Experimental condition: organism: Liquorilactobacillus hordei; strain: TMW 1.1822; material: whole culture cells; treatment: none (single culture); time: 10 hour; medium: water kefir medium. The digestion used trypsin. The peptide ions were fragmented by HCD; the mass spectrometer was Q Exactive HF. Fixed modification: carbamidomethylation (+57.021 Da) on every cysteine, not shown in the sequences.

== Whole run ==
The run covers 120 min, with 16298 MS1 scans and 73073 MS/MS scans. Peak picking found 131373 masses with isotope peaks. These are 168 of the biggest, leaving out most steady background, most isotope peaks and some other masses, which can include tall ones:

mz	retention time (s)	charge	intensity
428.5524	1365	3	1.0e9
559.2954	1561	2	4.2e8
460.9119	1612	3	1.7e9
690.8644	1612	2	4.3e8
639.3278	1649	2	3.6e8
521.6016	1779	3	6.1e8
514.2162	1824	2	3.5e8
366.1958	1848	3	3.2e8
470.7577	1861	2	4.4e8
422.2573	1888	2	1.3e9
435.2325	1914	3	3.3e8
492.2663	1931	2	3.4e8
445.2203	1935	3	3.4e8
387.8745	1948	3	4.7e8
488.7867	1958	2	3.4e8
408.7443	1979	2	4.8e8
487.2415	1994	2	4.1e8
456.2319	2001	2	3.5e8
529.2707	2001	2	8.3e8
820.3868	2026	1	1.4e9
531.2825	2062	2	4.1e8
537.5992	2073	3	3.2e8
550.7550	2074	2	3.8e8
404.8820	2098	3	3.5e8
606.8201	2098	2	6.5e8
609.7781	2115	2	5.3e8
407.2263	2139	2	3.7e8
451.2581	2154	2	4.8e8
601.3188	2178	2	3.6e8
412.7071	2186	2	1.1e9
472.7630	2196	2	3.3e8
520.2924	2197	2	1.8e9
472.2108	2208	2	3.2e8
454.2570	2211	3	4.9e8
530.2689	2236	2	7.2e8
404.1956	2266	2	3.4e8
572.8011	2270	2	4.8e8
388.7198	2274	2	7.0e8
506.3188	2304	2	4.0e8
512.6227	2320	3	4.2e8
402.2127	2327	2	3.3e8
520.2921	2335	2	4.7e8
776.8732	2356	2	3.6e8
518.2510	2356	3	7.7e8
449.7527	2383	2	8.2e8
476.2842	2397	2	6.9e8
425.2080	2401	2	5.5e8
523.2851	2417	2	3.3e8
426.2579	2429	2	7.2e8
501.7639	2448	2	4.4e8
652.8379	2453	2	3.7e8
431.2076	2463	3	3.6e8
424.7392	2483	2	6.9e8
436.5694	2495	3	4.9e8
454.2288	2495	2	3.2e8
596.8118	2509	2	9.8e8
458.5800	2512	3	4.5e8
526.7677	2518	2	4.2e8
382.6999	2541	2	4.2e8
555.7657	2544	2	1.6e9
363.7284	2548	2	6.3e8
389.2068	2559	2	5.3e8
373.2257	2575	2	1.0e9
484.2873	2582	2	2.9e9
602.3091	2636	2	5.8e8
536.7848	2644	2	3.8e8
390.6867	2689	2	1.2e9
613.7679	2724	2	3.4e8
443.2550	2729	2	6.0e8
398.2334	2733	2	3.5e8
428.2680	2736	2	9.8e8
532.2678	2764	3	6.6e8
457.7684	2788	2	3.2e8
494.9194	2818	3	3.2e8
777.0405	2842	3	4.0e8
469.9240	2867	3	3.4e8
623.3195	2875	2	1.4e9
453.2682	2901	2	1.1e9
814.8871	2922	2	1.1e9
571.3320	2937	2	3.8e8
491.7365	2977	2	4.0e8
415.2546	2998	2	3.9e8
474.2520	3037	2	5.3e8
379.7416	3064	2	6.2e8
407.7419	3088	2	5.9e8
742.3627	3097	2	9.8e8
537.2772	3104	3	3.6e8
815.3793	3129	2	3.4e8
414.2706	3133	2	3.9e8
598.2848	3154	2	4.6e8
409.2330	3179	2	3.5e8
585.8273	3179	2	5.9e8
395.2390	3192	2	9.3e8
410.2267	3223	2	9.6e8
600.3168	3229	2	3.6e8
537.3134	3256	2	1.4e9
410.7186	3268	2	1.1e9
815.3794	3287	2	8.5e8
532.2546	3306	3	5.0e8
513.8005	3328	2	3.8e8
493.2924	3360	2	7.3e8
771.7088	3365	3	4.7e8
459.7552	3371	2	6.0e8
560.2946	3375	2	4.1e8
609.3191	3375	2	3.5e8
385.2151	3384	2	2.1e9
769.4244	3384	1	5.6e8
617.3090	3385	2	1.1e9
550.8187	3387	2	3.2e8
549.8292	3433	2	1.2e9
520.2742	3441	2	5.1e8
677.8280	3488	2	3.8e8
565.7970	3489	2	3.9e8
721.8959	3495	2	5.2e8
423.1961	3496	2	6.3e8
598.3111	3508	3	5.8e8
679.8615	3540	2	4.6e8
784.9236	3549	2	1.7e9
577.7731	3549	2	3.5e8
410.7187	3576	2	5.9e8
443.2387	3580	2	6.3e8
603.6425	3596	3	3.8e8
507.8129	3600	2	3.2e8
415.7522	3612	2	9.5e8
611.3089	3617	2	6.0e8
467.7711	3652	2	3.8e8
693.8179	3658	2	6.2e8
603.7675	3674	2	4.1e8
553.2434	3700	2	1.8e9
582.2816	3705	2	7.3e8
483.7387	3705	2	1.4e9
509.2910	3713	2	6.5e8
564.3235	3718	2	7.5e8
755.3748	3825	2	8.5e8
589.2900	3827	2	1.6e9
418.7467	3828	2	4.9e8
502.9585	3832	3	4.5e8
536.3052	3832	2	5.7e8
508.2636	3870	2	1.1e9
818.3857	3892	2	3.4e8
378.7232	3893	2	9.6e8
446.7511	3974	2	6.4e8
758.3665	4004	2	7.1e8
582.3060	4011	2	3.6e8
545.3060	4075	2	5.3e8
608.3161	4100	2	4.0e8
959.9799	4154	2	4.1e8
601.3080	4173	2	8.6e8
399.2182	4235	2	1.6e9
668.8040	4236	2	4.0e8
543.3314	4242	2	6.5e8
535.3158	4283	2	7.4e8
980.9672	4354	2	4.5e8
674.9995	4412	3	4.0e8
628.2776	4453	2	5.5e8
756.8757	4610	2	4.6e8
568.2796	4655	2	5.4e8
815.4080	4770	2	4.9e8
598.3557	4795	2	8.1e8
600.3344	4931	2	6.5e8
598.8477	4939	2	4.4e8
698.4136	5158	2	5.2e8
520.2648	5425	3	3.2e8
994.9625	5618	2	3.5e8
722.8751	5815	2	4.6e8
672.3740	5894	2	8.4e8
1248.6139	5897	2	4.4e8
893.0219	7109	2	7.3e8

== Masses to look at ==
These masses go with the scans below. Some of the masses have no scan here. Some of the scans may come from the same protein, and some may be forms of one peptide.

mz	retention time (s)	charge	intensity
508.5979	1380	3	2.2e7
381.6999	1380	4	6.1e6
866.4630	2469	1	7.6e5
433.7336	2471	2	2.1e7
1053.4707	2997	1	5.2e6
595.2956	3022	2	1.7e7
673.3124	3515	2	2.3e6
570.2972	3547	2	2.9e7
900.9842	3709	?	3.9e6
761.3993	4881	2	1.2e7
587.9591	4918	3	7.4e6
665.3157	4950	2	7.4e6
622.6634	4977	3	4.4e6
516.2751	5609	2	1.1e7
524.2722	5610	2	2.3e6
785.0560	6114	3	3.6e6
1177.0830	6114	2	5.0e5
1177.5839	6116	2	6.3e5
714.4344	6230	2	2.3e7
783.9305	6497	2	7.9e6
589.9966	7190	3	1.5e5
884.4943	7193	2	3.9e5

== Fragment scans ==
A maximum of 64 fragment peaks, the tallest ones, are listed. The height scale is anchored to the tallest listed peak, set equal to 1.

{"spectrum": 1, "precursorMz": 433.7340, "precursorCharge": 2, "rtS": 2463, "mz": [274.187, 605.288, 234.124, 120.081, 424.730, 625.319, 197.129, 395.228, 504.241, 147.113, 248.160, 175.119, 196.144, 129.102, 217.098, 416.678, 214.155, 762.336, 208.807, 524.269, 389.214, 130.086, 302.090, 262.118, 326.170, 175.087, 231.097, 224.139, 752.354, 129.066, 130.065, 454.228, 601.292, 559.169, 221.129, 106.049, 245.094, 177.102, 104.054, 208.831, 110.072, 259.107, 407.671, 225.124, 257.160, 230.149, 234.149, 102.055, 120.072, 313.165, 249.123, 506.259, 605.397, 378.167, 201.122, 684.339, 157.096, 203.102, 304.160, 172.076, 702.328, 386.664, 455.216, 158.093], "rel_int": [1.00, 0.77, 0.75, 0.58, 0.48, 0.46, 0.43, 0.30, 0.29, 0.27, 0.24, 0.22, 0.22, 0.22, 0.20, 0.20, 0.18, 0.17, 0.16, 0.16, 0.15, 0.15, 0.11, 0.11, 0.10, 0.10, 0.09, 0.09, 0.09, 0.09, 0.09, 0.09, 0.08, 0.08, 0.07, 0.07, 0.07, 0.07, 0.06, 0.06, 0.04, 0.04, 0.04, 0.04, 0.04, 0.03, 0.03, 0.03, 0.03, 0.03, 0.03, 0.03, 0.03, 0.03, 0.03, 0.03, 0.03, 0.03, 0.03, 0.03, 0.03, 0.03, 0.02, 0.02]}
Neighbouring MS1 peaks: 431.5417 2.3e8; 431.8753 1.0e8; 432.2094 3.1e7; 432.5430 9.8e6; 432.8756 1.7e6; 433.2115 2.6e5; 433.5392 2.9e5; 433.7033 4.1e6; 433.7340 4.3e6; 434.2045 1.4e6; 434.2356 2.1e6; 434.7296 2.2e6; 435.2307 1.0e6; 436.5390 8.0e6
Peak annotations: 147.113: y1 +K, 248.160: y2 +T, 395.228: y3 +F, 524.269: y4 +E, 625.319: y5 +T, 313.165: y5++, 129.102: y1-H2O, 130.086: y1-NH3, 230.149: y2-H2O, 506.259: y4-H2O, 304.160: y5-H2O++, 224.139: b2-H2O, 225.124: b2-NH3, 326.170: b3-NH3, 454.228: b4-H2O, 455.216: b4-NH3, 601.292: b5-H2O, 214.155: a2, 424.730: prec-H2O++, 378.167: internal TEF, 102.055: imm. E, 120.081: imm. F
Call: QITEFTK
Confidence in the match: 99%
Protein: ATP-dependent DNA helicase (BSQ49_01095, A0A3S6QM28, Liquorilactobacillus hordei)
Probable second peptide in the scan: NFTDDVR, 2+, precursor 433.70. Ions: 175.119: y1, 262.118: b2, 274.187: y2, 389.214: y3, 504.241: y4, 605.288: y5, 752.354: y6

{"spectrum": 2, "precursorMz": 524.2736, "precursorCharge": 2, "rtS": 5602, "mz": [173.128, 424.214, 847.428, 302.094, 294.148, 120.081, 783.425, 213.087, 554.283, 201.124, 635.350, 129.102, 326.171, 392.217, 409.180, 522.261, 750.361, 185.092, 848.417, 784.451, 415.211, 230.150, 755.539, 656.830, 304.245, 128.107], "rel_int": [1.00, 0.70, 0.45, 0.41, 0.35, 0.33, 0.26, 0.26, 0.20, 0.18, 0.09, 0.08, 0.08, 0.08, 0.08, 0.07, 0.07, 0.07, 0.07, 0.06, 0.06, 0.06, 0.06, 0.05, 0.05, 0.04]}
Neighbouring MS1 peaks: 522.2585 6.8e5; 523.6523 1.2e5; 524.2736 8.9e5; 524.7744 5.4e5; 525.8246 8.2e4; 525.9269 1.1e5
Peak annotations: 294.148: y2 +M[+15.9949]K, 409.180: y3 +D, 522.261: y4 +L, 635.350: y5 +L, 750.361: y6 +D, 847.428: y7 +P, 424.214: y7++, 201.124: b2 +SI, 129.102: y1-H2O, 230.150: y2-CH4SO, 783.425: y7-CH4SO, 392.217: y7-CH4SO++, 415.211: y7-H2O++, 173.128: a2, 185.092: internal PD-CO, 213.087: internal PD, 326.171: internal IPD, 554.283: internal PDLLD
Call: SIPDLLDM[+15.9949]K
Confidence in the match: 99%
Protein: ATP-dependent DNA helicase (BSQ49_01095, A0A3S6QM28, Liquorilactobacillus hordei)

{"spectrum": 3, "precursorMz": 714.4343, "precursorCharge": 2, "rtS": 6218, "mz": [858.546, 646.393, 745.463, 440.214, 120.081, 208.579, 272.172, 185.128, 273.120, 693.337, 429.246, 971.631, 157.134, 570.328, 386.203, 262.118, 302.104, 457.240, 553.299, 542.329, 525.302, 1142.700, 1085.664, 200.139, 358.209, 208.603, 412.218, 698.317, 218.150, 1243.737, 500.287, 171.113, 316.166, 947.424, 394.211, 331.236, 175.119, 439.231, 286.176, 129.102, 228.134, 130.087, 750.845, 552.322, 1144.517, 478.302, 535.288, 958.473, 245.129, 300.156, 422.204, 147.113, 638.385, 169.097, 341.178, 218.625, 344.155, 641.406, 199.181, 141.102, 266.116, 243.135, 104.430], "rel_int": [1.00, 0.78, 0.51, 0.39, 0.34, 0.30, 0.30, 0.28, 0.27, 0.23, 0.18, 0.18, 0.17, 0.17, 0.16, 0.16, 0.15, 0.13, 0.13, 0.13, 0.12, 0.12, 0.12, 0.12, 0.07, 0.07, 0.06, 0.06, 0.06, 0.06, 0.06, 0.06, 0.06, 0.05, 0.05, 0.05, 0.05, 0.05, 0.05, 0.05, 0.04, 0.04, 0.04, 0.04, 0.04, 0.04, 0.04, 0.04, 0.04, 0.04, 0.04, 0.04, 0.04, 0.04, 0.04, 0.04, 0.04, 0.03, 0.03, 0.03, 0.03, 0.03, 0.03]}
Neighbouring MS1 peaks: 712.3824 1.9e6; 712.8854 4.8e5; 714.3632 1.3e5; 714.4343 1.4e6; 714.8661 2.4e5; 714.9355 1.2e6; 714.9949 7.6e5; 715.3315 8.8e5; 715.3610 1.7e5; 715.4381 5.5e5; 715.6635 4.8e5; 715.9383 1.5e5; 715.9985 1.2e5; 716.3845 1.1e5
Peak annotations: 147.113: y1 +K, 218.150: y2 +A, 331.236: y3 +L, 478.302: y4 +F, 646.393: y6 +PA, 745.463: y7 +V, 858.546: y8 +I, 971.631: y9 +I, 1085.664: y10 +N, 1142.700: y11 +G, 1243.737: y12 +T, 185.128: b2 +LA, 286.176: b3 +T, 457.240: b5 +GN, 570.328: b6 +I, 129.102: y1-H2O, 130.087: y1-NH3, 200.139: y2-H2O, 439.231: b5-H2O, 440.214: b5-NH3, 552.322: b6-H2O, 553.299: b6-NH3, 157.134: a2, 429.246: a5, 542.329: a6, 141.102: internal PA-CO, 169.097: internal PA, 228.134: internal NI, 273.120: internal TGN, 316.166: internal PAF, 344.155: internal ATGN, 386.203: internal TGNI, 500.287: internal PAFLA, 120.081: imm. F
Call: LATGNIIVPAFLAK
Confidence in the match: 99%
Protein: ATP-dependent DNA helicase (BSQ49_01095, A0A3S6QM28, Liquorilactobacillus hordei)

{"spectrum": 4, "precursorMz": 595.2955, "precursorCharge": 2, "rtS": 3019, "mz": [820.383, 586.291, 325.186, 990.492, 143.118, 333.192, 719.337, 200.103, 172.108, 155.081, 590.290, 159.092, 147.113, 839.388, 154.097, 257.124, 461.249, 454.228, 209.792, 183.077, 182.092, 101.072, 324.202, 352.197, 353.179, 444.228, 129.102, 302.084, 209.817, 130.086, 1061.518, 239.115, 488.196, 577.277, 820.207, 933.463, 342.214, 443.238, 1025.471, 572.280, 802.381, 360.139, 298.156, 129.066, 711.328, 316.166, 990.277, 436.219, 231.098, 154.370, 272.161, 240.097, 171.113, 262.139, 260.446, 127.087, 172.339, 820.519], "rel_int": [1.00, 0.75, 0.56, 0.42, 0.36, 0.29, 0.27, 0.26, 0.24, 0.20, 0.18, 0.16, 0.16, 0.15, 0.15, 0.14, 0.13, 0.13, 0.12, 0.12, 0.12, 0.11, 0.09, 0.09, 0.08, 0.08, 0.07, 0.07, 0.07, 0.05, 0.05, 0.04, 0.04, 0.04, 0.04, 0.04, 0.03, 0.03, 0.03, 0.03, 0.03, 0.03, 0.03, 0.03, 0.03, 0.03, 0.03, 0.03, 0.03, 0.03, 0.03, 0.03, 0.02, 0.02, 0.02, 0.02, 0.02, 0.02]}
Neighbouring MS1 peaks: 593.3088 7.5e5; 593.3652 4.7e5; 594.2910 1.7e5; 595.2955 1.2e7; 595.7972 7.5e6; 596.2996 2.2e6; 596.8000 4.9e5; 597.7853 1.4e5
Peak annotations: 147.113: y1 +K, 333.192: y2 +W, 461.249: y3 +Q, 590.290: y4 +E, 719.337: y5 +E, 820.383: y6 +T, 933.463: y7 +I, 990.492: y8 +G, 1061.518: y9 +A, 200.103: b2 +QA, 257.124: b3 +G, 129.102: y1-H2O, 130.086: y1-NH3, 316.166: y2-NH3, 443.238: y3-H2O, 444.228: y3-NH3, 572.280: y4-H2O, 802.381: y6-H2O, 182.092: b2-H2O, 183.077: b2-NH3, 239.115: b3-H2O, 240.097: b3-NH3, 352.197: b4-H2O, 353.179: b4-NH3, 454.228: b5-NH3, 711.328: b7-H2O, 839.388: b8-H2O, 1025.471: b9-H2O, 101.072: a1, 172.108: a2, 586.291: prec-H2O++, 129.066: internal AG, 143.118: internal GI-CO, 171.113: internal GI, 231.098: internal TE, 272.161: internal GIT, 360.139: internal TEE, 488.196: internal TEEQ, 159.092: imm. W
Call: QAGITEEQWK
Confidence in the match: 99%
Protein: ATP-dependent DNA helicase (BSQ49_01095, A0A3S6QM28, Liquorilactobacillus hordei)

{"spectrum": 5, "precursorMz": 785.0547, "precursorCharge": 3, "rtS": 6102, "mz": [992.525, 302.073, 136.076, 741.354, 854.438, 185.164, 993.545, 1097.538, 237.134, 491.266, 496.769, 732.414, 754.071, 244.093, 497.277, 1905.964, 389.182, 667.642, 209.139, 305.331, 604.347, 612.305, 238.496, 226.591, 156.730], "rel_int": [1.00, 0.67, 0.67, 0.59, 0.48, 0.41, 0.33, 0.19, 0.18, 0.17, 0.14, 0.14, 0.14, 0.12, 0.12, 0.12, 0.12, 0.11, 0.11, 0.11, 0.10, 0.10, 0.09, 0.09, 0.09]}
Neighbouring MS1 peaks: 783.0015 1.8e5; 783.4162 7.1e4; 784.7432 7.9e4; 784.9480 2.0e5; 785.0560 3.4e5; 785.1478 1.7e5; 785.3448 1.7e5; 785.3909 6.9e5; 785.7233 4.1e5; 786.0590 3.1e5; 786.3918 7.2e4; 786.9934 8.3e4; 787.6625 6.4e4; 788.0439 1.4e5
Peak annotations: 491.266: y4, 604.347: y5 +L, 732.414: y6 +Q, 992.525: y8 +PY, 496.769: y8++, 237.134: b2 +HV, 612.305: b5 +FID, 741.354: b6 +E, 854.438: b7 +I, 1097.538: b9 +QD, 209.139: a2, 244.093: internal QD, 389.182: internal PYQ, 136.076: imm. Y
Call: HVFIDEIQDYTPYQLACLK
Confidence in the match: 99%
Protein: ATP-dependent DNA helicase (BSQ49_01095, A0A3S6QM28, Liquorilactobacillus hordei)

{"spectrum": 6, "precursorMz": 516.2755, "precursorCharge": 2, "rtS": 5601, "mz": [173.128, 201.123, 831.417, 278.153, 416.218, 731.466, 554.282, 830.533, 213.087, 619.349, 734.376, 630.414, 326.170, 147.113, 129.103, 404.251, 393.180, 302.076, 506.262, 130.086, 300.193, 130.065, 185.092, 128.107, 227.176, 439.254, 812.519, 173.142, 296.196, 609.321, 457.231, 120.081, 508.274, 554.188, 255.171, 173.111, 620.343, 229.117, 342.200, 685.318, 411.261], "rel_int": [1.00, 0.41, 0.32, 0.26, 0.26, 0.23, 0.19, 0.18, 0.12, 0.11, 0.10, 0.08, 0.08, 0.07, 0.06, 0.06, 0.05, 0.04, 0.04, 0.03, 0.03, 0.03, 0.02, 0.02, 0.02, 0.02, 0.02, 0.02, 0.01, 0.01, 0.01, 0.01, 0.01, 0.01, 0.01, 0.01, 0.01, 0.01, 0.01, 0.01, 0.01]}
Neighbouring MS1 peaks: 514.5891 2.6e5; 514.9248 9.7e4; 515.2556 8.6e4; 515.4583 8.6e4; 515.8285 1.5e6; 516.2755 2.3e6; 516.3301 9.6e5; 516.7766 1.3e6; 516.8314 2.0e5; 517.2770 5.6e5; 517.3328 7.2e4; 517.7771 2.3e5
Against scan 2, this peptide measures about 16.00 Da lighter. Recurring here: scan 2's b2. Shifted by that mass: scan 2's y2 to 278.153, y3 to 393.180, y4 to 506.262, y5 to 619.349, y6 to 734.376.
Peak annotations: 147.113: y1 +K, 278.153: y2 +M, 393.180: y3 +D, 506.262: y4 +L, 619.349: y5 +L, 734.376: y6 +D, 416.218: y7++ +P, 201.123: b2 +SI, 129.103: y1-H2O, 130.086: y1-NH3, 508.274: b5-H2O, 173.128: a2, 185.092: internal PD-CO, 213.087: internal PD, 227.176: internal LL, 229.117: internal DL, 326.170: internal IPD, 342.200: internal DLL, 439.254: internal IPDL, 457.231: internal DLLD, 554.282: internal PDLLD, 685.318: internal PDLLDM
Call: SIPDLLDMK
Confidence in the match: 99%
Protein: ATP-dependent DNA helicase (BSQ49_01095, A0A3S6QM28, Liquorilactobacillus hordei)
Probable second peptide in the scan: SLVTILGTVK, 2+, precursor 515.83. Ions: 300.193: b3, 404.251: y4, 630.414: y6, 731.466: y7, 830.533: y8

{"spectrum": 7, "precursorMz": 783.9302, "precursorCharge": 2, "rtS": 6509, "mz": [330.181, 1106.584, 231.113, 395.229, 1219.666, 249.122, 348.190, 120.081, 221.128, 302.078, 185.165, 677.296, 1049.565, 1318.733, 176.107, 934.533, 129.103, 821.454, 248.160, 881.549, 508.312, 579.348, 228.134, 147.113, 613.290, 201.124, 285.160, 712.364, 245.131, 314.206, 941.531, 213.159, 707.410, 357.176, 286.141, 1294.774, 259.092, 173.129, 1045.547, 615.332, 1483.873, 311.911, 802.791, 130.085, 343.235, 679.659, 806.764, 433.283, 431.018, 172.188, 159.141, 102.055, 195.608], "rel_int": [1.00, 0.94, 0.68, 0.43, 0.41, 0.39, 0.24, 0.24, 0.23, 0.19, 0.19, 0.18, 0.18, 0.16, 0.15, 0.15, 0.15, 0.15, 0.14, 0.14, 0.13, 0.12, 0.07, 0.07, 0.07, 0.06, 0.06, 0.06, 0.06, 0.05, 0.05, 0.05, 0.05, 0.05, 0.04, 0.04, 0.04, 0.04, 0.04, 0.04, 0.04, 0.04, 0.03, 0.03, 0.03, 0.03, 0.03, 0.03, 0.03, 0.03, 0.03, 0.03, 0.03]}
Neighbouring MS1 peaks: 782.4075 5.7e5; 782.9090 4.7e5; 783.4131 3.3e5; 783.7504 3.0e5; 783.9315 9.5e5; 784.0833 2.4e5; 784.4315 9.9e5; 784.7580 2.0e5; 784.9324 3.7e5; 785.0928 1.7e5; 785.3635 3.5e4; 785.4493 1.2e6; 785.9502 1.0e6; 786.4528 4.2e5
Peak annotations: 147.113: y1 +K, 248.160: y2 +T, 395.229: y3 +F, 508.312: y4 +I, 579.348: y5 +A, 707.410: y6 +Q, 821.454: y7 +N, 934.533: y8 +L, 1049.565: y9 +D, 1106.584: y10 +G, 1219.666: y11 +L, 1318.733: y12 +V, 249.122: b2 +FT, 348.190: b3 +V, 129.103: y1-H2O, 130.085: y1-NH3, 231.113: b2-H2O, 330.181: b3-H2O, 221.128: a2, 173.129: internal TV-CO, 185.165: internal VL-CO, 201.124: internal TV, 213.159: internal VL, 228.134: internal LN, 286.141: internal LGD, 314.206: internal TVL, 120.081: imm. F
Call: FTVLGDLNQAIFTK
Confidence in the match: 99%
Protein: ATP-dependent DNA helicase (BSQ49_01095, A0A3S6QM28, Liquorilactobacillus hordei)

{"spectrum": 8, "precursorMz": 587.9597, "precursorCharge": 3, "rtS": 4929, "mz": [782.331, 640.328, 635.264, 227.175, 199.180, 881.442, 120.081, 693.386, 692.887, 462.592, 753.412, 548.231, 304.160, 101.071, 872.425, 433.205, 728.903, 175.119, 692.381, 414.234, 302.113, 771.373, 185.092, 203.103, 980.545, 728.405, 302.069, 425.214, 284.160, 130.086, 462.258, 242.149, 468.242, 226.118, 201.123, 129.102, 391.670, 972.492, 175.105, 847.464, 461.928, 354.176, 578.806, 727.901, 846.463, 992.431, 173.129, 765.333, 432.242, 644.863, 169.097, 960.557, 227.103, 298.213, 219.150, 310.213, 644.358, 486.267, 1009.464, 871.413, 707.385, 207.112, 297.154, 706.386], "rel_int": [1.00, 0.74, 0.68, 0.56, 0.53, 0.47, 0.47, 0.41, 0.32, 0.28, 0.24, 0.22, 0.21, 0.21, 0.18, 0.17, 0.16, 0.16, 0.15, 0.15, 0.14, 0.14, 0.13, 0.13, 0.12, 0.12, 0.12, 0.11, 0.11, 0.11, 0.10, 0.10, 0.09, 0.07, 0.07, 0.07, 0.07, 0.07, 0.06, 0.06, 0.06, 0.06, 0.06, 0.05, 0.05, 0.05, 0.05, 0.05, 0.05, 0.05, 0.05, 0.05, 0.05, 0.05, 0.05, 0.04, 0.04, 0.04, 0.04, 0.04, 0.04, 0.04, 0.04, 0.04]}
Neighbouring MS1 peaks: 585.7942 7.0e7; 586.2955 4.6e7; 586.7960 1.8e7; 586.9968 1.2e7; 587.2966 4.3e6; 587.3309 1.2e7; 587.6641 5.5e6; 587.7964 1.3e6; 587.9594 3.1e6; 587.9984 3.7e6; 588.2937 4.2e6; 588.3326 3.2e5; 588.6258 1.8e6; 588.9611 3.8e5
Peak annotations: 175.119: y1 +R, 304.160: y2 +E, 433.205: y3 +E, 548.231: y4 +D, 635.264: y5 +S, 782.331: y6 +F, 391.670: y6++, 1009.464: y8 +QV, 414.234: b4, 640.328: b6 +PE, 753.412: b7 +L, 980.545: b9 +QV, 992.431: y8-NH3, 169.097: b2-NH3, 881.442: prec++, 227.103: internal PE, 242.149: internal LQ, 468.242: internal PELQ, 101.071: imm. Q, 120.081: imm. F
Call: KGDLPELQVFSDEER
Confidence in the match: 99%
Protein: ATP-dependent DNA helicase (BSQ49_01095, A0A3S6QM28, Liquorilactobacillus hordei)

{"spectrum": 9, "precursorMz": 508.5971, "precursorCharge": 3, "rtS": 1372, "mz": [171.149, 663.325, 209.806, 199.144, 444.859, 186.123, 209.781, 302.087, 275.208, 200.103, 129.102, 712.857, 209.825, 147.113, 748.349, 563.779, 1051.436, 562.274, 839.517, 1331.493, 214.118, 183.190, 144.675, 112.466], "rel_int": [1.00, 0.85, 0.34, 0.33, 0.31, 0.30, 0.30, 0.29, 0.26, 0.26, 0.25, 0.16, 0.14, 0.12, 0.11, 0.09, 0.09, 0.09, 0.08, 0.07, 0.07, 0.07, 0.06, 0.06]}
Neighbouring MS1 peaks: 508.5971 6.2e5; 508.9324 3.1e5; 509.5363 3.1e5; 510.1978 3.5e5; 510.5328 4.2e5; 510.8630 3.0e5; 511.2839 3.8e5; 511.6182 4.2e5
Peak annotations: 147.113: y1 +K, 275.208: y2 +K, 748.349: y6, 563.779: y9++ +LQH, 663.325: y11++ +AQ, 712.857: y12++ +V, 199.144: b2 +VV, 129.102: y1-H2O, 171.149: a2, 200.103: internal AQ
Call: VVAQLQHNDEDKK
Confidence in the match: 99%
Protein: ATP-dependent DNA helicase (BSQ49_01095, A0A3S6QM28, Liquorilactobacillus hordei)

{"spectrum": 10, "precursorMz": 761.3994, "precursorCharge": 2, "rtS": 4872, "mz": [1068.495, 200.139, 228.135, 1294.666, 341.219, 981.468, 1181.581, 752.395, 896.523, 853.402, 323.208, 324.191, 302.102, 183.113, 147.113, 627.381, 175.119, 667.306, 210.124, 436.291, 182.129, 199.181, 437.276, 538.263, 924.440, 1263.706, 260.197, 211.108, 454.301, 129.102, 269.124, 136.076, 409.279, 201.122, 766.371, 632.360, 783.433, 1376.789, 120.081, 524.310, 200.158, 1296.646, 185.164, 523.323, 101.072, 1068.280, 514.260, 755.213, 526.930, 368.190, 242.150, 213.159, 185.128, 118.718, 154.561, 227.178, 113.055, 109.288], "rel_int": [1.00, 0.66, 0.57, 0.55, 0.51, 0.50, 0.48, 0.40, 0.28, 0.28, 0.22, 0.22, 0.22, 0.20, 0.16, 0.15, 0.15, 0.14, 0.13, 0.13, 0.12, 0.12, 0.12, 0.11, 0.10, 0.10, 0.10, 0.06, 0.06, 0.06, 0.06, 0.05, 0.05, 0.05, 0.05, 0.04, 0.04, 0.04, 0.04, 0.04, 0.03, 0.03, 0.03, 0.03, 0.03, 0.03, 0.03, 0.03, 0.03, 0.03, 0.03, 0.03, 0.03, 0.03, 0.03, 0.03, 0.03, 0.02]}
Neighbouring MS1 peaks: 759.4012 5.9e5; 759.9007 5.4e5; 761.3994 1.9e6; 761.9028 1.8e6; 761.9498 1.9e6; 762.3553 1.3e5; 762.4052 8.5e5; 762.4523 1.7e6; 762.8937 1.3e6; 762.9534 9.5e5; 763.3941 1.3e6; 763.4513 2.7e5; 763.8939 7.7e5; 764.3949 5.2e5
Peak annotations: 175.119: y1 +R, 538.263: y4 +SFE, 667.306: y5 +E, 766.371: y6 +V, 853.402: y7 +S, 924.440: y8 +A, 981.468: y9 +G, 1068.495: y10 +S, 1181.581: y11 +L, 1294.666: y12 +L, 228.135: b2 +QV, 341.219: b3 +L, 454.301: b4 +L, 210.124: b2-H2O, 211.108: b2-NH3, 323.208: b3-H2O, 324.191: b3-NH3, 436.291: b4-H2O, 437.276: b4-NH3, 523.323: b5-H2O, 524.310: b5-NH3, 101.072: a1, 200.139: a2, 752.395: prec-H2O++, 183.113: internal LS-H2O, 185.164: internal VL-CO, 199.181: internal LL-CO, 201.122: internal LS, 213.159: internal VL, 227.178: internal LL, 120.081: imm. F
Call: QVLLSGASVESFER
Confidence in the match: 99%
Protein: ATP-dependent DNA helicase (BSQ49_01095, A0A3S6QM28, Liquorilactobacillus hordei)

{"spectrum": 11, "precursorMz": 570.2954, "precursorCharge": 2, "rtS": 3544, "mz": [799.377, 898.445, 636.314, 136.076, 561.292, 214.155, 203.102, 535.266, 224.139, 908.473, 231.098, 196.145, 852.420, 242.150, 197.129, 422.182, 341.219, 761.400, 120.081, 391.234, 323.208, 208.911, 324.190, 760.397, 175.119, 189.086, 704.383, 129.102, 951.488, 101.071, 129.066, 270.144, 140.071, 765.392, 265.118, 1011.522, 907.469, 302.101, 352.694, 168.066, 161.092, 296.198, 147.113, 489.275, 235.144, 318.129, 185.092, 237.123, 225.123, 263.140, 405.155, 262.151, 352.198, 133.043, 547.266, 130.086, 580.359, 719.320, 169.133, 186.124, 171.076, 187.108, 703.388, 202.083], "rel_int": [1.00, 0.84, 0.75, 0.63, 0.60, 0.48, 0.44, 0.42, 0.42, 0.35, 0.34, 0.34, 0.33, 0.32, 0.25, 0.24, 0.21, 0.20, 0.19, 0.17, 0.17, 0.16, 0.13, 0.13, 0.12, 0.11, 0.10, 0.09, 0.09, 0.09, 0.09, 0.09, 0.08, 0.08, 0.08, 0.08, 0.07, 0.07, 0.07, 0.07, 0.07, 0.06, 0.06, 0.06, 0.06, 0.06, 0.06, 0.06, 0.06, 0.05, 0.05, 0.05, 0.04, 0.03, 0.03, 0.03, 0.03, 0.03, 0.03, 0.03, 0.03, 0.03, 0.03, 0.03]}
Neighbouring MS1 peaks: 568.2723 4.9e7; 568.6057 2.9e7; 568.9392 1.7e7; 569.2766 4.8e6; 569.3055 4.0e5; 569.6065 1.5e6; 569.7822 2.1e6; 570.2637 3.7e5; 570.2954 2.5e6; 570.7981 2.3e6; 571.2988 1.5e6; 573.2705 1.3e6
Peak annotations: 175.119: y1 +R, 262.151: y2 +S, 422.182: y3 +C, 535.266: y4 +I, 636.314: y5 +T, 799.377: y6 +Y, 898.445: y7 +V, 1011.522: y8 +L, 242.150: b2 +QL, 341.219: b3 +V, 405.155: y3-NH3, 224.139: b2-H2O, 225.123: b2-NH3, 323.208: b3-H2O, 324.190: b3-NH3, 101.071: a1, 214.155: a2, 561.292: prec-H2O++, 235.144: internal VY-CO, 237.123: internal YT-CO, 263.140: internal VY, 265.118: internal YT, 133.043: imm. C(cam), 136.076: imm. Y
Call: QLVYTICSR
Confidence in the match: 99%
Protein: ATP-dependent DNA helicase (BSQ49_01095, A0A3S6QM28, Liquorilactobacillus hordei)
Probable second peptide in the scan: TSVSEFSNIR, 2+, precursor 570.29. Ions: 189.086: b2, 489.275: y4, 765.392: y6, 852.420: y7, 951.488: y8

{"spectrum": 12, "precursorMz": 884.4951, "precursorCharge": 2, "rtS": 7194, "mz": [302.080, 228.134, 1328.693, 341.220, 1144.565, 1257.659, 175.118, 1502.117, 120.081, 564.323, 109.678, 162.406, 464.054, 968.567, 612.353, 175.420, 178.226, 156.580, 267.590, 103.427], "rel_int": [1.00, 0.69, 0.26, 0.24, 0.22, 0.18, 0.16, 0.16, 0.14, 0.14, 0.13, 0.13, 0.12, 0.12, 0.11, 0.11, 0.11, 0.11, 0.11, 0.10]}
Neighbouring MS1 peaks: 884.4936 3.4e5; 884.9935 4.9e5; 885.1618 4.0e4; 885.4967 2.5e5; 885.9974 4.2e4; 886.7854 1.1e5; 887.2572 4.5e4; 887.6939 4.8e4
Peak annotations: 175.118: y1 +R, 564.323: y4 +LFE, 1144.565: y9, 1257.659: y10 +L, 1328.693: y11 +A, 228.134: b2 +LN, 341.220: b3 +I, 120.081: imm. F
Call: LNIVALNELSHLFER
Confidence in the match: 99%
Protein: ATP-dependent DNA helicase (BSQ49_01095, A0A3S6QM28, Liquorilactobacillus hordei)

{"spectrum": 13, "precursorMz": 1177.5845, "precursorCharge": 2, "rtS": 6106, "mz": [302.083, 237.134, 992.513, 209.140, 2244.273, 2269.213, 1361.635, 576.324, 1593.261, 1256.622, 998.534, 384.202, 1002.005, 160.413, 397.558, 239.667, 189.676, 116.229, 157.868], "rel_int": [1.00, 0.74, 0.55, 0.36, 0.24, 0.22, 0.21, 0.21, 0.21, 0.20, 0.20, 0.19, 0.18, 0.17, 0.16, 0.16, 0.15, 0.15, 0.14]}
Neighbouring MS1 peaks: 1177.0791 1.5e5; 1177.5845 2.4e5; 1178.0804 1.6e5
Peak annotations: 992.513: y8, 1256.622: y10 +YT, 237.134: b2 +HV, 384.202: b3 +F, 1361.635: b11, 209.140: a2
Call: HVFIDEIQDYTPYQLACLK at M+1
Confidence in the match: 60%
Alternatives: other, probability 40%
Protein: ATP-dependent DNA helicase (BSQ49_01095, A0A3S6QM28, Liquorilactobacillus hordei), if the peptide is right

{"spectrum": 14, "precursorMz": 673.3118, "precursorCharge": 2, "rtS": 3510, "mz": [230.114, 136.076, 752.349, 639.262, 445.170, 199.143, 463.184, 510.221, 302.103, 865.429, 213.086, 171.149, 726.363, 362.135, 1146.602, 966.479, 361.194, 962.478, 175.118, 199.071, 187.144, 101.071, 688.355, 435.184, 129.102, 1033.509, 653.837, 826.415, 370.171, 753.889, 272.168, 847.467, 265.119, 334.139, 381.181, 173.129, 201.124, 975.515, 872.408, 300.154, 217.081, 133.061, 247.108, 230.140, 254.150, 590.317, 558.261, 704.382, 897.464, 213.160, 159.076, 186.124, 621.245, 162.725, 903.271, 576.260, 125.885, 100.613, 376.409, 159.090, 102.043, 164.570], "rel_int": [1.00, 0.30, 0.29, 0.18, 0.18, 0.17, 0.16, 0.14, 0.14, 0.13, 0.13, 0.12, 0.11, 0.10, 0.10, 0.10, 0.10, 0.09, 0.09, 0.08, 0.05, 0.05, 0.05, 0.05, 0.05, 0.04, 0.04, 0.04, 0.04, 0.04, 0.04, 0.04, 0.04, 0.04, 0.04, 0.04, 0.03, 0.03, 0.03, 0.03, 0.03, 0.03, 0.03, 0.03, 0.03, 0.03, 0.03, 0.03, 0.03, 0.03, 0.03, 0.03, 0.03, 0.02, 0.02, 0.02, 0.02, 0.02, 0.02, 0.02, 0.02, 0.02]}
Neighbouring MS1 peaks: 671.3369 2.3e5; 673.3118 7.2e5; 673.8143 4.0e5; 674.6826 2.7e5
Peak annotations: 381.181: y3 +M[+15.9949]SK, 510.221: y4 +E, 639.262: y5 +E, 752.349: y6 +L, 865.429: y7 +L, 966.479: y8 +T, 217.081: b2 +ES, 129.102: y1-H2O, 621.245: y5-H2O, 688.355: y6-CH4SO, 199.071: b2-H2O, 362.135: b3-H2O, 463.184: b4-H2O, 576.260: b5-H2O, 136.076: imm. Y
Call: ESYTLLEEM[+15.9949]SK
Confidence in the match: 99%
Protein: ATP-dependent DNA helicase (BSQ49_01095, A0A3S6QM28, Liquorilactobacillus hordei)
Probable second peptide in the scan: VVLADGTVVETGGK, 2+, precursor 672.87. Ions: 199.143: b2, 590.317: y6, 962.478: y10, 1033.509: y11, 1146.602: y12

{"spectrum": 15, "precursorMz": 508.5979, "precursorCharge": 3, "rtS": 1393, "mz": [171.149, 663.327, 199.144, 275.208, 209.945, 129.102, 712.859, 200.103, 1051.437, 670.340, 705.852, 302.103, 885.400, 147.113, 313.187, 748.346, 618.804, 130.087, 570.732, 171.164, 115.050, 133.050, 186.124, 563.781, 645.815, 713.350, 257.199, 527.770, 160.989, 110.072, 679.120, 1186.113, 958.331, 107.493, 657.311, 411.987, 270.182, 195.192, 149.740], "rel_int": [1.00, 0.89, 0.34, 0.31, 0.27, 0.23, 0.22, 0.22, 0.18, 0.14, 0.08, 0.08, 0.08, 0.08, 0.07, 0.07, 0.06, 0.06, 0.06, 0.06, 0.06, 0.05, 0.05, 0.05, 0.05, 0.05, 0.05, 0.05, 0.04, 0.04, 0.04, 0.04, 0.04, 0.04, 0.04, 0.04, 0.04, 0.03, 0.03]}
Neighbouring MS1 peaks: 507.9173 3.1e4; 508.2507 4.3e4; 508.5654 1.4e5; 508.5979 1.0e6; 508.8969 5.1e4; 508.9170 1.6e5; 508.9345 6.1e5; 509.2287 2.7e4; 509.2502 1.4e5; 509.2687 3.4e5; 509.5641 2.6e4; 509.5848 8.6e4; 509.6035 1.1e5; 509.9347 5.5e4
Same precursor as scan 9 and at about the same time. The peaks in common include that scan's b2, y1, y2, y6, y9++, y11++ and y12++.
Peak annotations: 147.113: y1 +K, 275.208: y2 +K, 748.346: y6, 885.400: y7 +H, 563.781: y9++ +LQ, 663.327: y11++ +AQ, 712.859: y12++ +V, 199.144: b2 +VV, 270.182: b3 +A, 129.102: y1-H2O, 130.087: y1-NH3, 257.199: y2-H2O, 618.804: y10-H2O++, 171.149: a2, 200.103: internal AQ, 313.187: internal AQL, 110.072: imm. H
Call: VVAQLQHNDEDKK
Confidence in the match: 99%
Protein: ATP-dependent DNA helicase (BSQ49_01095, A0A3S6QM28, Liquorilactobacillus hordei)

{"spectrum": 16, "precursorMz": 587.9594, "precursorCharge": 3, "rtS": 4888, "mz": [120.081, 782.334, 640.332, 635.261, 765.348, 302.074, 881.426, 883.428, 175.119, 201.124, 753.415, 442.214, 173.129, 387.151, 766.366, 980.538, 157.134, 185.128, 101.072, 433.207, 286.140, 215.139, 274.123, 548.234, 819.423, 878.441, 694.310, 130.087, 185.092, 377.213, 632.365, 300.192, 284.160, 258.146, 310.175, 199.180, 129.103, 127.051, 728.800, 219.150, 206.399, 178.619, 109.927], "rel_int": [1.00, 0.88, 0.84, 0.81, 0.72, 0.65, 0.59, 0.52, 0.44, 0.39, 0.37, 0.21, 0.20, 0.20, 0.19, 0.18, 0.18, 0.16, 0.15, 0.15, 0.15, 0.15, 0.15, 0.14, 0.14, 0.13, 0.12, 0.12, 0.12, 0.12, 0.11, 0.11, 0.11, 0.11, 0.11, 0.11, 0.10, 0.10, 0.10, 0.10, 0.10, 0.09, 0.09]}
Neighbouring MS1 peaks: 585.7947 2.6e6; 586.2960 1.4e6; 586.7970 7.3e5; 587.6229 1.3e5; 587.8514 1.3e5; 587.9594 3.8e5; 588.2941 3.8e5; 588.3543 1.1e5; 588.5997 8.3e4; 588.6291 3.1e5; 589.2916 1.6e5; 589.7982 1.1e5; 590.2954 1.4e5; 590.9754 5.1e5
Same precursor as scan 8. Shared peaks include that scan's b6, b7, b9, y1, y3, y4, y5 and y6.
Peak annotations: 175.119: y1 +R, 433.207: y3 +EE, 548.234: y4 +D, 635.261: y5 +S, 782.334: y6 +F, 640.332: b6, 753.415: b7 +L, 377.213: b7++, 980.538: b9 +QV, 286.140: internal GDL, 101.072: imm. Q, 120.081: imm. F
Call: KGDLPELQVFSDEER
Confidence in the match: 99%
Protein: ATP-dependent DNA helicase (BSQ49_01095, A0A3S6QM28, Liquorilactobacillus hordei)

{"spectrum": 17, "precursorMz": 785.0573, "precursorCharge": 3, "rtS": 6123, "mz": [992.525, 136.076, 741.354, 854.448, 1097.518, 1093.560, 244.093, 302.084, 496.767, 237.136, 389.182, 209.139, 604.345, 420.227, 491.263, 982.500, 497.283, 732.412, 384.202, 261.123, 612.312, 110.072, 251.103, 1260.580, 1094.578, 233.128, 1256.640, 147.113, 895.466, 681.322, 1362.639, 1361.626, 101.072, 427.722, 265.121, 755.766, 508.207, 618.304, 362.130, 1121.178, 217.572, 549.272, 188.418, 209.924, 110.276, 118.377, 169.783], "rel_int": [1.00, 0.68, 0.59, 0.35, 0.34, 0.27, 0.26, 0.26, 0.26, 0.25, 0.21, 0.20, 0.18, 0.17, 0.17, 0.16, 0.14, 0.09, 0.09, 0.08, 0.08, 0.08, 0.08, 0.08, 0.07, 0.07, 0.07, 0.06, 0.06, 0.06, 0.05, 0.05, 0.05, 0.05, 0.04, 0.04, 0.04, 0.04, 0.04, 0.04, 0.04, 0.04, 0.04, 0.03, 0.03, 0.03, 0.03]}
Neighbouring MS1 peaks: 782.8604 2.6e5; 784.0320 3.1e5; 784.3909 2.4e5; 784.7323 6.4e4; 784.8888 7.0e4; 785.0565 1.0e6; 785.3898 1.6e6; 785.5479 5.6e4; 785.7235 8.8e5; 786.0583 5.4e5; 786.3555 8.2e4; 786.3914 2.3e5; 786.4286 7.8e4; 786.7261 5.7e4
The same precursor as scan 5 and at about the same time. The peaks in common include that scan's b6, b7, b9, y4, y5, y6, y8 and y8++.
Peak annotations: 147.113: y1 +K, 420.227: y3 +CL, 491.263: y4 +A, 604.345: y5 +L, 732.412: y6 +Q, 895.466: y7 +Y, 992.525: y8 +P, 496.767: y8++, 1093.560: y9 +T, 1256.640: y10 +Y, 237.136: b2 +HV, 384.202: b3 +F, 497.283: b4 +I, 612.312: b5 +D, 741.354: b6 +E, 854.448: b7 +I, 427.722: b7++, 982.500: b8 +Q, 1097.518: b9 +D, 549.272: b9++, 1260.580: b10 +Y, 1361.626: b11 +T, 681.322: b11++, 209.139: a2, 233.128: internal PY-CO, 244.093: internal QD, 261.123: internal PY, 389.182: internal PYQ, 101.072: imm. Q, 110.072: imm. H, 136.076: imm. Y, 1362.639: b11 isotope
Call: HVFIDEIQDYTPYQLACLK
Confidence in the match: 99%
Protein: ATP-dependent DNA helicase (BSQ49_01095, A0A3S6QM28, Liquorilactobacillus hordei)

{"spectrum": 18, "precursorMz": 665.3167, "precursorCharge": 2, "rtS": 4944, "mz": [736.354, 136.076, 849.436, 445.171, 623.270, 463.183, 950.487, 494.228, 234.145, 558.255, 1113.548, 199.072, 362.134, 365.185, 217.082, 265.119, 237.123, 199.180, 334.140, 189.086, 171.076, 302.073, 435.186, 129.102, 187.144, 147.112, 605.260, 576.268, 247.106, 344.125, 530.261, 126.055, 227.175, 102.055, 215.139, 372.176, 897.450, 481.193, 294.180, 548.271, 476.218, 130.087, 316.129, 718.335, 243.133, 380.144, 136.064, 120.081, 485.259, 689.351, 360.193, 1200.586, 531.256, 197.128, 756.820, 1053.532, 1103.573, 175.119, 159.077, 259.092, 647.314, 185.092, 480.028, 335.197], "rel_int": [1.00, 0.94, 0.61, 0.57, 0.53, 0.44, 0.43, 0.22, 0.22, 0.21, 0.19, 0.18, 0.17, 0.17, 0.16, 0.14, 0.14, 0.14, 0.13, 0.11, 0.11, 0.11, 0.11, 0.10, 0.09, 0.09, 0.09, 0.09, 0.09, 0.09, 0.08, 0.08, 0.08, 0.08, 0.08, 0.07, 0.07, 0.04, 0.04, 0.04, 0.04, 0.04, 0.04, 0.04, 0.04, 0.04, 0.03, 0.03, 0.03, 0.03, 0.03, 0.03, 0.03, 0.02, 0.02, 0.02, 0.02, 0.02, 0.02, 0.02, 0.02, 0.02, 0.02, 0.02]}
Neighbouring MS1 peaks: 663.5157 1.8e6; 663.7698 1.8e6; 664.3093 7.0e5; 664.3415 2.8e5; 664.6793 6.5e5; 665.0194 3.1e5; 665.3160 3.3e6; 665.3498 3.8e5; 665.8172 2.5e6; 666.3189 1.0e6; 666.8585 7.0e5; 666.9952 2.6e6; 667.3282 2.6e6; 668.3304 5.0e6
Against scan 14, the neutral mass is about 15.99 Da lighter. Shared peaks include that scan's b2. Shifted by that mass: that scan's y3 to 365.185, y4 to 494.228, y5 to 623.270, y6 to 736.354, y7 to 849.436.
Peak annotations: 147.112: y1 +K, 234.145: y2 +S, 365.185: y3 +M, 494.228: y4 +E, 623.270: y5 +E, 736.354: y6 +L, 849.436: y7 +L, 950.487: y8 +T, 1113.548: y9 +Y, 1200.586: y10 +S, 217.082: b2 +ES, 380.144: b3 +Y, 481.193: b4 +T, 129.102: y1-H2O, 130.087: y1-NH3, 476.218: y4-H2O, 605.260: y5-H2O, 548.271: y9-H2O++, 199.072: b2-H2O, 362.134: b3-H2O, 463.183: b4-H2O, 576.268: b5-H2O, 689.351: b6-H2O, 102.055: a1, 189.086: a2, 187.144: internal TL-CO, 197.128: internal TL-H2O, 199.180: internal LL-CO, 215.139: internal TL, 227.175: internal LL, 237.123: internal YT-CO, 243.133: internal LE, 247.106: internal YT-H2O, 259.092: internal EE, 265.119: internal YT, 372.176: internal LEE, 485.259: internal LLEE, 136.076: imm. Y
Call: ESYTLLEEMSK
Confidence in the match: 99%
Protein: ATP-dependent DNA helicase (BSQ49_01095, A0A3S6QM28, Liquorilactobacillus hordei)

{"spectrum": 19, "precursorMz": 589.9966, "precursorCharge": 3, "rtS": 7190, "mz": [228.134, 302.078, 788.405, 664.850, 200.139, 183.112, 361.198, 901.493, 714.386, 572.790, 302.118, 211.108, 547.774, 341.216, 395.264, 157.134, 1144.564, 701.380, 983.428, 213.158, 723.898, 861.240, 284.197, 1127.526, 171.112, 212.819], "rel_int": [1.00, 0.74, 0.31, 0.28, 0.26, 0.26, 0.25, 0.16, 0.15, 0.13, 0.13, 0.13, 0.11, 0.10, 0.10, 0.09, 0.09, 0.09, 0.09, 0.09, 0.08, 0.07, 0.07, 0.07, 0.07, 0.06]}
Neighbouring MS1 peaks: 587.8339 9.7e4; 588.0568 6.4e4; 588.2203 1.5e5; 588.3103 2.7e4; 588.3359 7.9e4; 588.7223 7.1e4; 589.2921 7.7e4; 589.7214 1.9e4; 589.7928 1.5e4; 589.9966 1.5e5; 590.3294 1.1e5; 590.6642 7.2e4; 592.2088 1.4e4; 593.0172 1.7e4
Same neutral mass as scan 12, in a different charge state and at about the same time. Recurring here: scan 12's b2, b3 and y9.
Peak annotations: 701.380: y5, 788.405: y6 +S, 901.493: y7 +L, 1144.564: y9 +NE, 572.790: y9++, 664.850: y11++ +AL, 714.386: y12++ +V, 228.134: b2 +LN, 341.216: b3 +I, 211.108: b2-NH3, 200.139: a2, 171.112: internal VA, 213.158: internal IV, 284.197: internal IVA
Call: LNIVALNELSHLFER
Confidence in the match: 99%
Protein: ATP-dependent DNA helicase (BSQ49_01095, A0A3S6QM28, Liquorilactobacillus hordei)

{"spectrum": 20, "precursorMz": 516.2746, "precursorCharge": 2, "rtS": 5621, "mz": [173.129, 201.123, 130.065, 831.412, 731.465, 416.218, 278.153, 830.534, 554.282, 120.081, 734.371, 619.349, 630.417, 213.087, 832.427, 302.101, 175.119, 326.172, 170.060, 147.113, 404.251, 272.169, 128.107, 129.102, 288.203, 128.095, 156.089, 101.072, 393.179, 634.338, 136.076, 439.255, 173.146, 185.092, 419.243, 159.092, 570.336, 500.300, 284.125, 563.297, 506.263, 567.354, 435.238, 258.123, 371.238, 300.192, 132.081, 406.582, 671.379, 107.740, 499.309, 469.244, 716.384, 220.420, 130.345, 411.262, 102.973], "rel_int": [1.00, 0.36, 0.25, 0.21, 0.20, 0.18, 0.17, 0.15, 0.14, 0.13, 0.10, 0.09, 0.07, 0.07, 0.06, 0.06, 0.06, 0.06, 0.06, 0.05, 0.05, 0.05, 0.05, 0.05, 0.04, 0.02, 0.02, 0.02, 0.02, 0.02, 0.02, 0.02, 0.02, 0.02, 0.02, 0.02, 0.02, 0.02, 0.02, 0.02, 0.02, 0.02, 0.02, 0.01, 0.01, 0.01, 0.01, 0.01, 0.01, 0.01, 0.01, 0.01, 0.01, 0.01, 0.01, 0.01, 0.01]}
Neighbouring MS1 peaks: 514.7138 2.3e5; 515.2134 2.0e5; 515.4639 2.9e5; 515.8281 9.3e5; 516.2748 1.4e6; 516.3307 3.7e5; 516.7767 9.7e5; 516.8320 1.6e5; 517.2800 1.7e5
Same precursor as scan 6 and at about the same time. Shared peaks include scan 6's b2, y1, y2, y3, y4, y5, y6 and y7++.
Peak annotations: 147.113: y1 +K, 278.153: y2 +M, 393.179: y3 +D, 506.263: y4 +L, 619.349: y5 +L, 734.371: y6 +D, 416.218: y7++ +P, 201.123: b2 +SI, 129.102: y1-H2O, 173.129: a2, 185.092: internal PD-CO, 213.087: internal PD, 326.172: internal IPD, 439.255: internal IPDL, 554.282: internal PDLLD
Call: SIPDLLDMK
Confidence in the match: 99%
Protein: ATP-dependent DNA helicase (BSQ49_01095, A0A3S6QM28, Liquorilactobacillus hordei)
Probable second peptide in the scan: SLVTILGTVK, 2+, precursor 515.83. Ions: 300.192: b3, 404.251: y4, 630.417: y6, 731.465: y7, 830.534: y8

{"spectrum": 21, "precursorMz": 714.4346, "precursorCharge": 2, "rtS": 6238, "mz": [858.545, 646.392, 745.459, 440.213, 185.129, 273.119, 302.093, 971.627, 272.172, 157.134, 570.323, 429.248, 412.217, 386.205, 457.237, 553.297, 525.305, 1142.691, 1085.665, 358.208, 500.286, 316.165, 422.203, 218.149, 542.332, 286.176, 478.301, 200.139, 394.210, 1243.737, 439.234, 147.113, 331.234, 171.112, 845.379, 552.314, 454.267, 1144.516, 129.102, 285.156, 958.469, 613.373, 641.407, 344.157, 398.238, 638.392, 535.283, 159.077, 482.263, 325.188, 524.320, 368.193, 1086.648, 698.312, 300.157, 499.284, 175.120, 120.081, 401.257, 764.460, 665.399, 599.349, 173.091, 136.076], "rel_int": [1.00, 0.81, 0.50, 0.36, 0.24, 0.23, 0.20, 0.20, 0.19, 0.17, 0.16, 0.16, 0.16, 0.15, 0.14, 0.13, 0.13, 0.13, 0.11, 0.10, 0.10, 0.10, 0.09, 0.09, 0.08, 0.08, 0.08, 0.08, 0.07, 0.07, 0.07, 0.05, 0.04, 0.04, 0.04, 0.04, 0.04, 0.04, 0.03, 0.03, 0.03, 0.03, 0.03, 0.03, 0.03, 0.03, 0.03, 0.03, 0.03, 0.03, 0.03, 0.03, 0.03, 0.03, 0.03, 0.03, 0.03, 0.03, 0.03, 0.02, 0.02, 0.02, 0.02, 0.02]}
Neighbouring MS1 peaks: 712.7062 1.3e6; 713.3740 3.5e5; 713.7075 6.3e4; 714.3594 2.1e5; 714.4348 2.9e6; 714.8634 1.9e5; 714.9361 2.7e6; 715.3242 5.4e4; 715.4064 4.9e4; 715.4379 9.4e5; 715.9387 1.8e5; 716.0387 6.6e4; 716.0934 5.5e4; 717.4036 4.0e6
Same precursor as scan 3 and at about the same time. Shared peaks include scan 3's y4, y6, y7, y8, y9, y10, y11 and y12.
Peak annotations: 147.113: y1 +K, 218.149: y2 +A, 331.234: y3 +L, 478.301: y4 +F, 646.392: y6 +PA, 745.459: y7 +V, 858.545: y8 +I, 971.627: y9 +I, 1085.665: y10 +N, 1142.691: y11 +G, 1243.737: y12 +T, 185.129: b2 +LA, 286.176: b3 +T, 457.237: b5 +GN, 570.323: b6 +I, 129.102: y1-H2O, 200.139: y2-H2O, 613.373: y12-H2O++, 325.188: b4-H2O, 439.234: b5-H2O, 440.213: b5-NH3, 552.314: b6-H2O, 553.297: b6-NH3, 665.399: b7-H2O, 764.460: b8-H2O, 157.134: a2, 542.332: a6, 159.077: internal TG, 173.091: internal AT, 273.119: internal TGN, 285.156: internal GNI, 316.165: internal PAF, 344.157: internal ATGN, 386.205: internal TGNI, 398.238: internal GNII, 429.248: internal PAFL, 500.286: internal PAFLA, 120.081: imm. F
Call: LATGNIIVPAFLAK
Confidence in the match: 99%
Protein: ATP-dependent DNA helicase (BSQ49_01095, A0A3S6QM28, Liquorilactobacillus hordei)

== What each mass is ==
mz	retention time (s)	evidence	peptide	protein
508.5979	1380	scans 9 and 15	VVAQLQHNDEDKK	ATP-dependent DNA helicase (A0A3S6QM28)
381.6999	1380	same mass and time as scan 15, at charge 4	VVAQLQHNDEDKK	ATP-dependent DNA helicase (A0A3S6QM28)
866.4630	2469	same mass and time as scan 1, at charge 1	QITEFTK	ATP-dependent DNA helicase (A0A3S6QM28)
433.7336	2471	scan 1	QITEFTK	ATP-dependent DNA helicase (A0A3S6QM28)
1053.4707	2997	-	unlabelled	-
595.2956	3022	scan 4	QAGITEEQWK	ATP-dependent DNA helicase (A0A3S6QM28)
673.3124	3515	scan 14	ESYTLLEEM[+15.9949]SK	ATP-dependent DNA helicase (A0A3S6QM28)
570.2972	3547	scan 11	QLVYTICSR	ATP-dependent DNA helicase (A0A3S6QM28)
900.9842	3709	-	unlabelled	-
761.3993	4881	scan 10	QVLLSGASVESFER	ATP-dependent DNA helicase (A0A3S6QM28)
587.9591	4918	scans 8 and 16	KGDLPELQVFSDEER	ATP-dependent DNA helicase (A0A3S6QM28)
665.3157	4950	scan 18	ESYTLLEEMSK	ATP-dependent DNA helicase (A0A3S6QM28)
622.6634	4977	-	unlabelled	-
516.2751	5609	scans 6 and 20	SIPDLLDMK	ATP-dependent DNA helicase (A0A3S6QM28)
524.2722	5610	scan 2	SIPDLLDM[+15.9949]K	ATP-dependent DNA helicase (A0A3S6QM28)
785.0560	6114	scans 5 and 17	HVFIDEIQDYTPYQLACLK	ATP-dependent DNA helicase (A0A3S6QM28)
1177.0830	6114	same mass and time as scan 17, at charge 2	HVFIDEIQDYTPYQLACLK	ATP-dependent DNA helicase (A0A3S6QM28)
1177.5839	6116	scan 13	HVFIDEIQDYTPYQLACLK at M+1 (uncertain)	ATP-dependent DNA helicase (A0A3S6QM28), if the peptide is right
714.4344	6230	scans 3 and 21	LATGNIIVPAFLAK	ATP-dependent DNA helicase (A0A3S6QM28)
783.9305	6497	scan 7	FTVLGDLNQAIFTK	ATP-dependent DNA helicase (A0A3S6QM28)
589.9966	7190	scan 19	LNIVALNELSHLFER	ATP-dependent DNA helicase (A0A3S6QM28)
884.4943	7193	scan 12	LNIVALNELSHLFER	ATP-dependent DNA helicase (A0A3S6QM28)

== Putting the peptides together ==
- Scans 1, 2, 3, 4, 5, 6, 7, 8, 9, 10, 11, 12, 14, 15, 16, 17, 18, 19, 20 and 21: 12 peptides of ATP-dependent DNA helicase (BSQ49_01095, A0A3S6QM28, Liquorilactobacillus hordei). These scans cover residues 472-490, 531-549, 557-570, 572-582, 603-638, 643-655, 691-704, 728-736 and 741-755 of its 766 residues. Scan 13 may belong here too.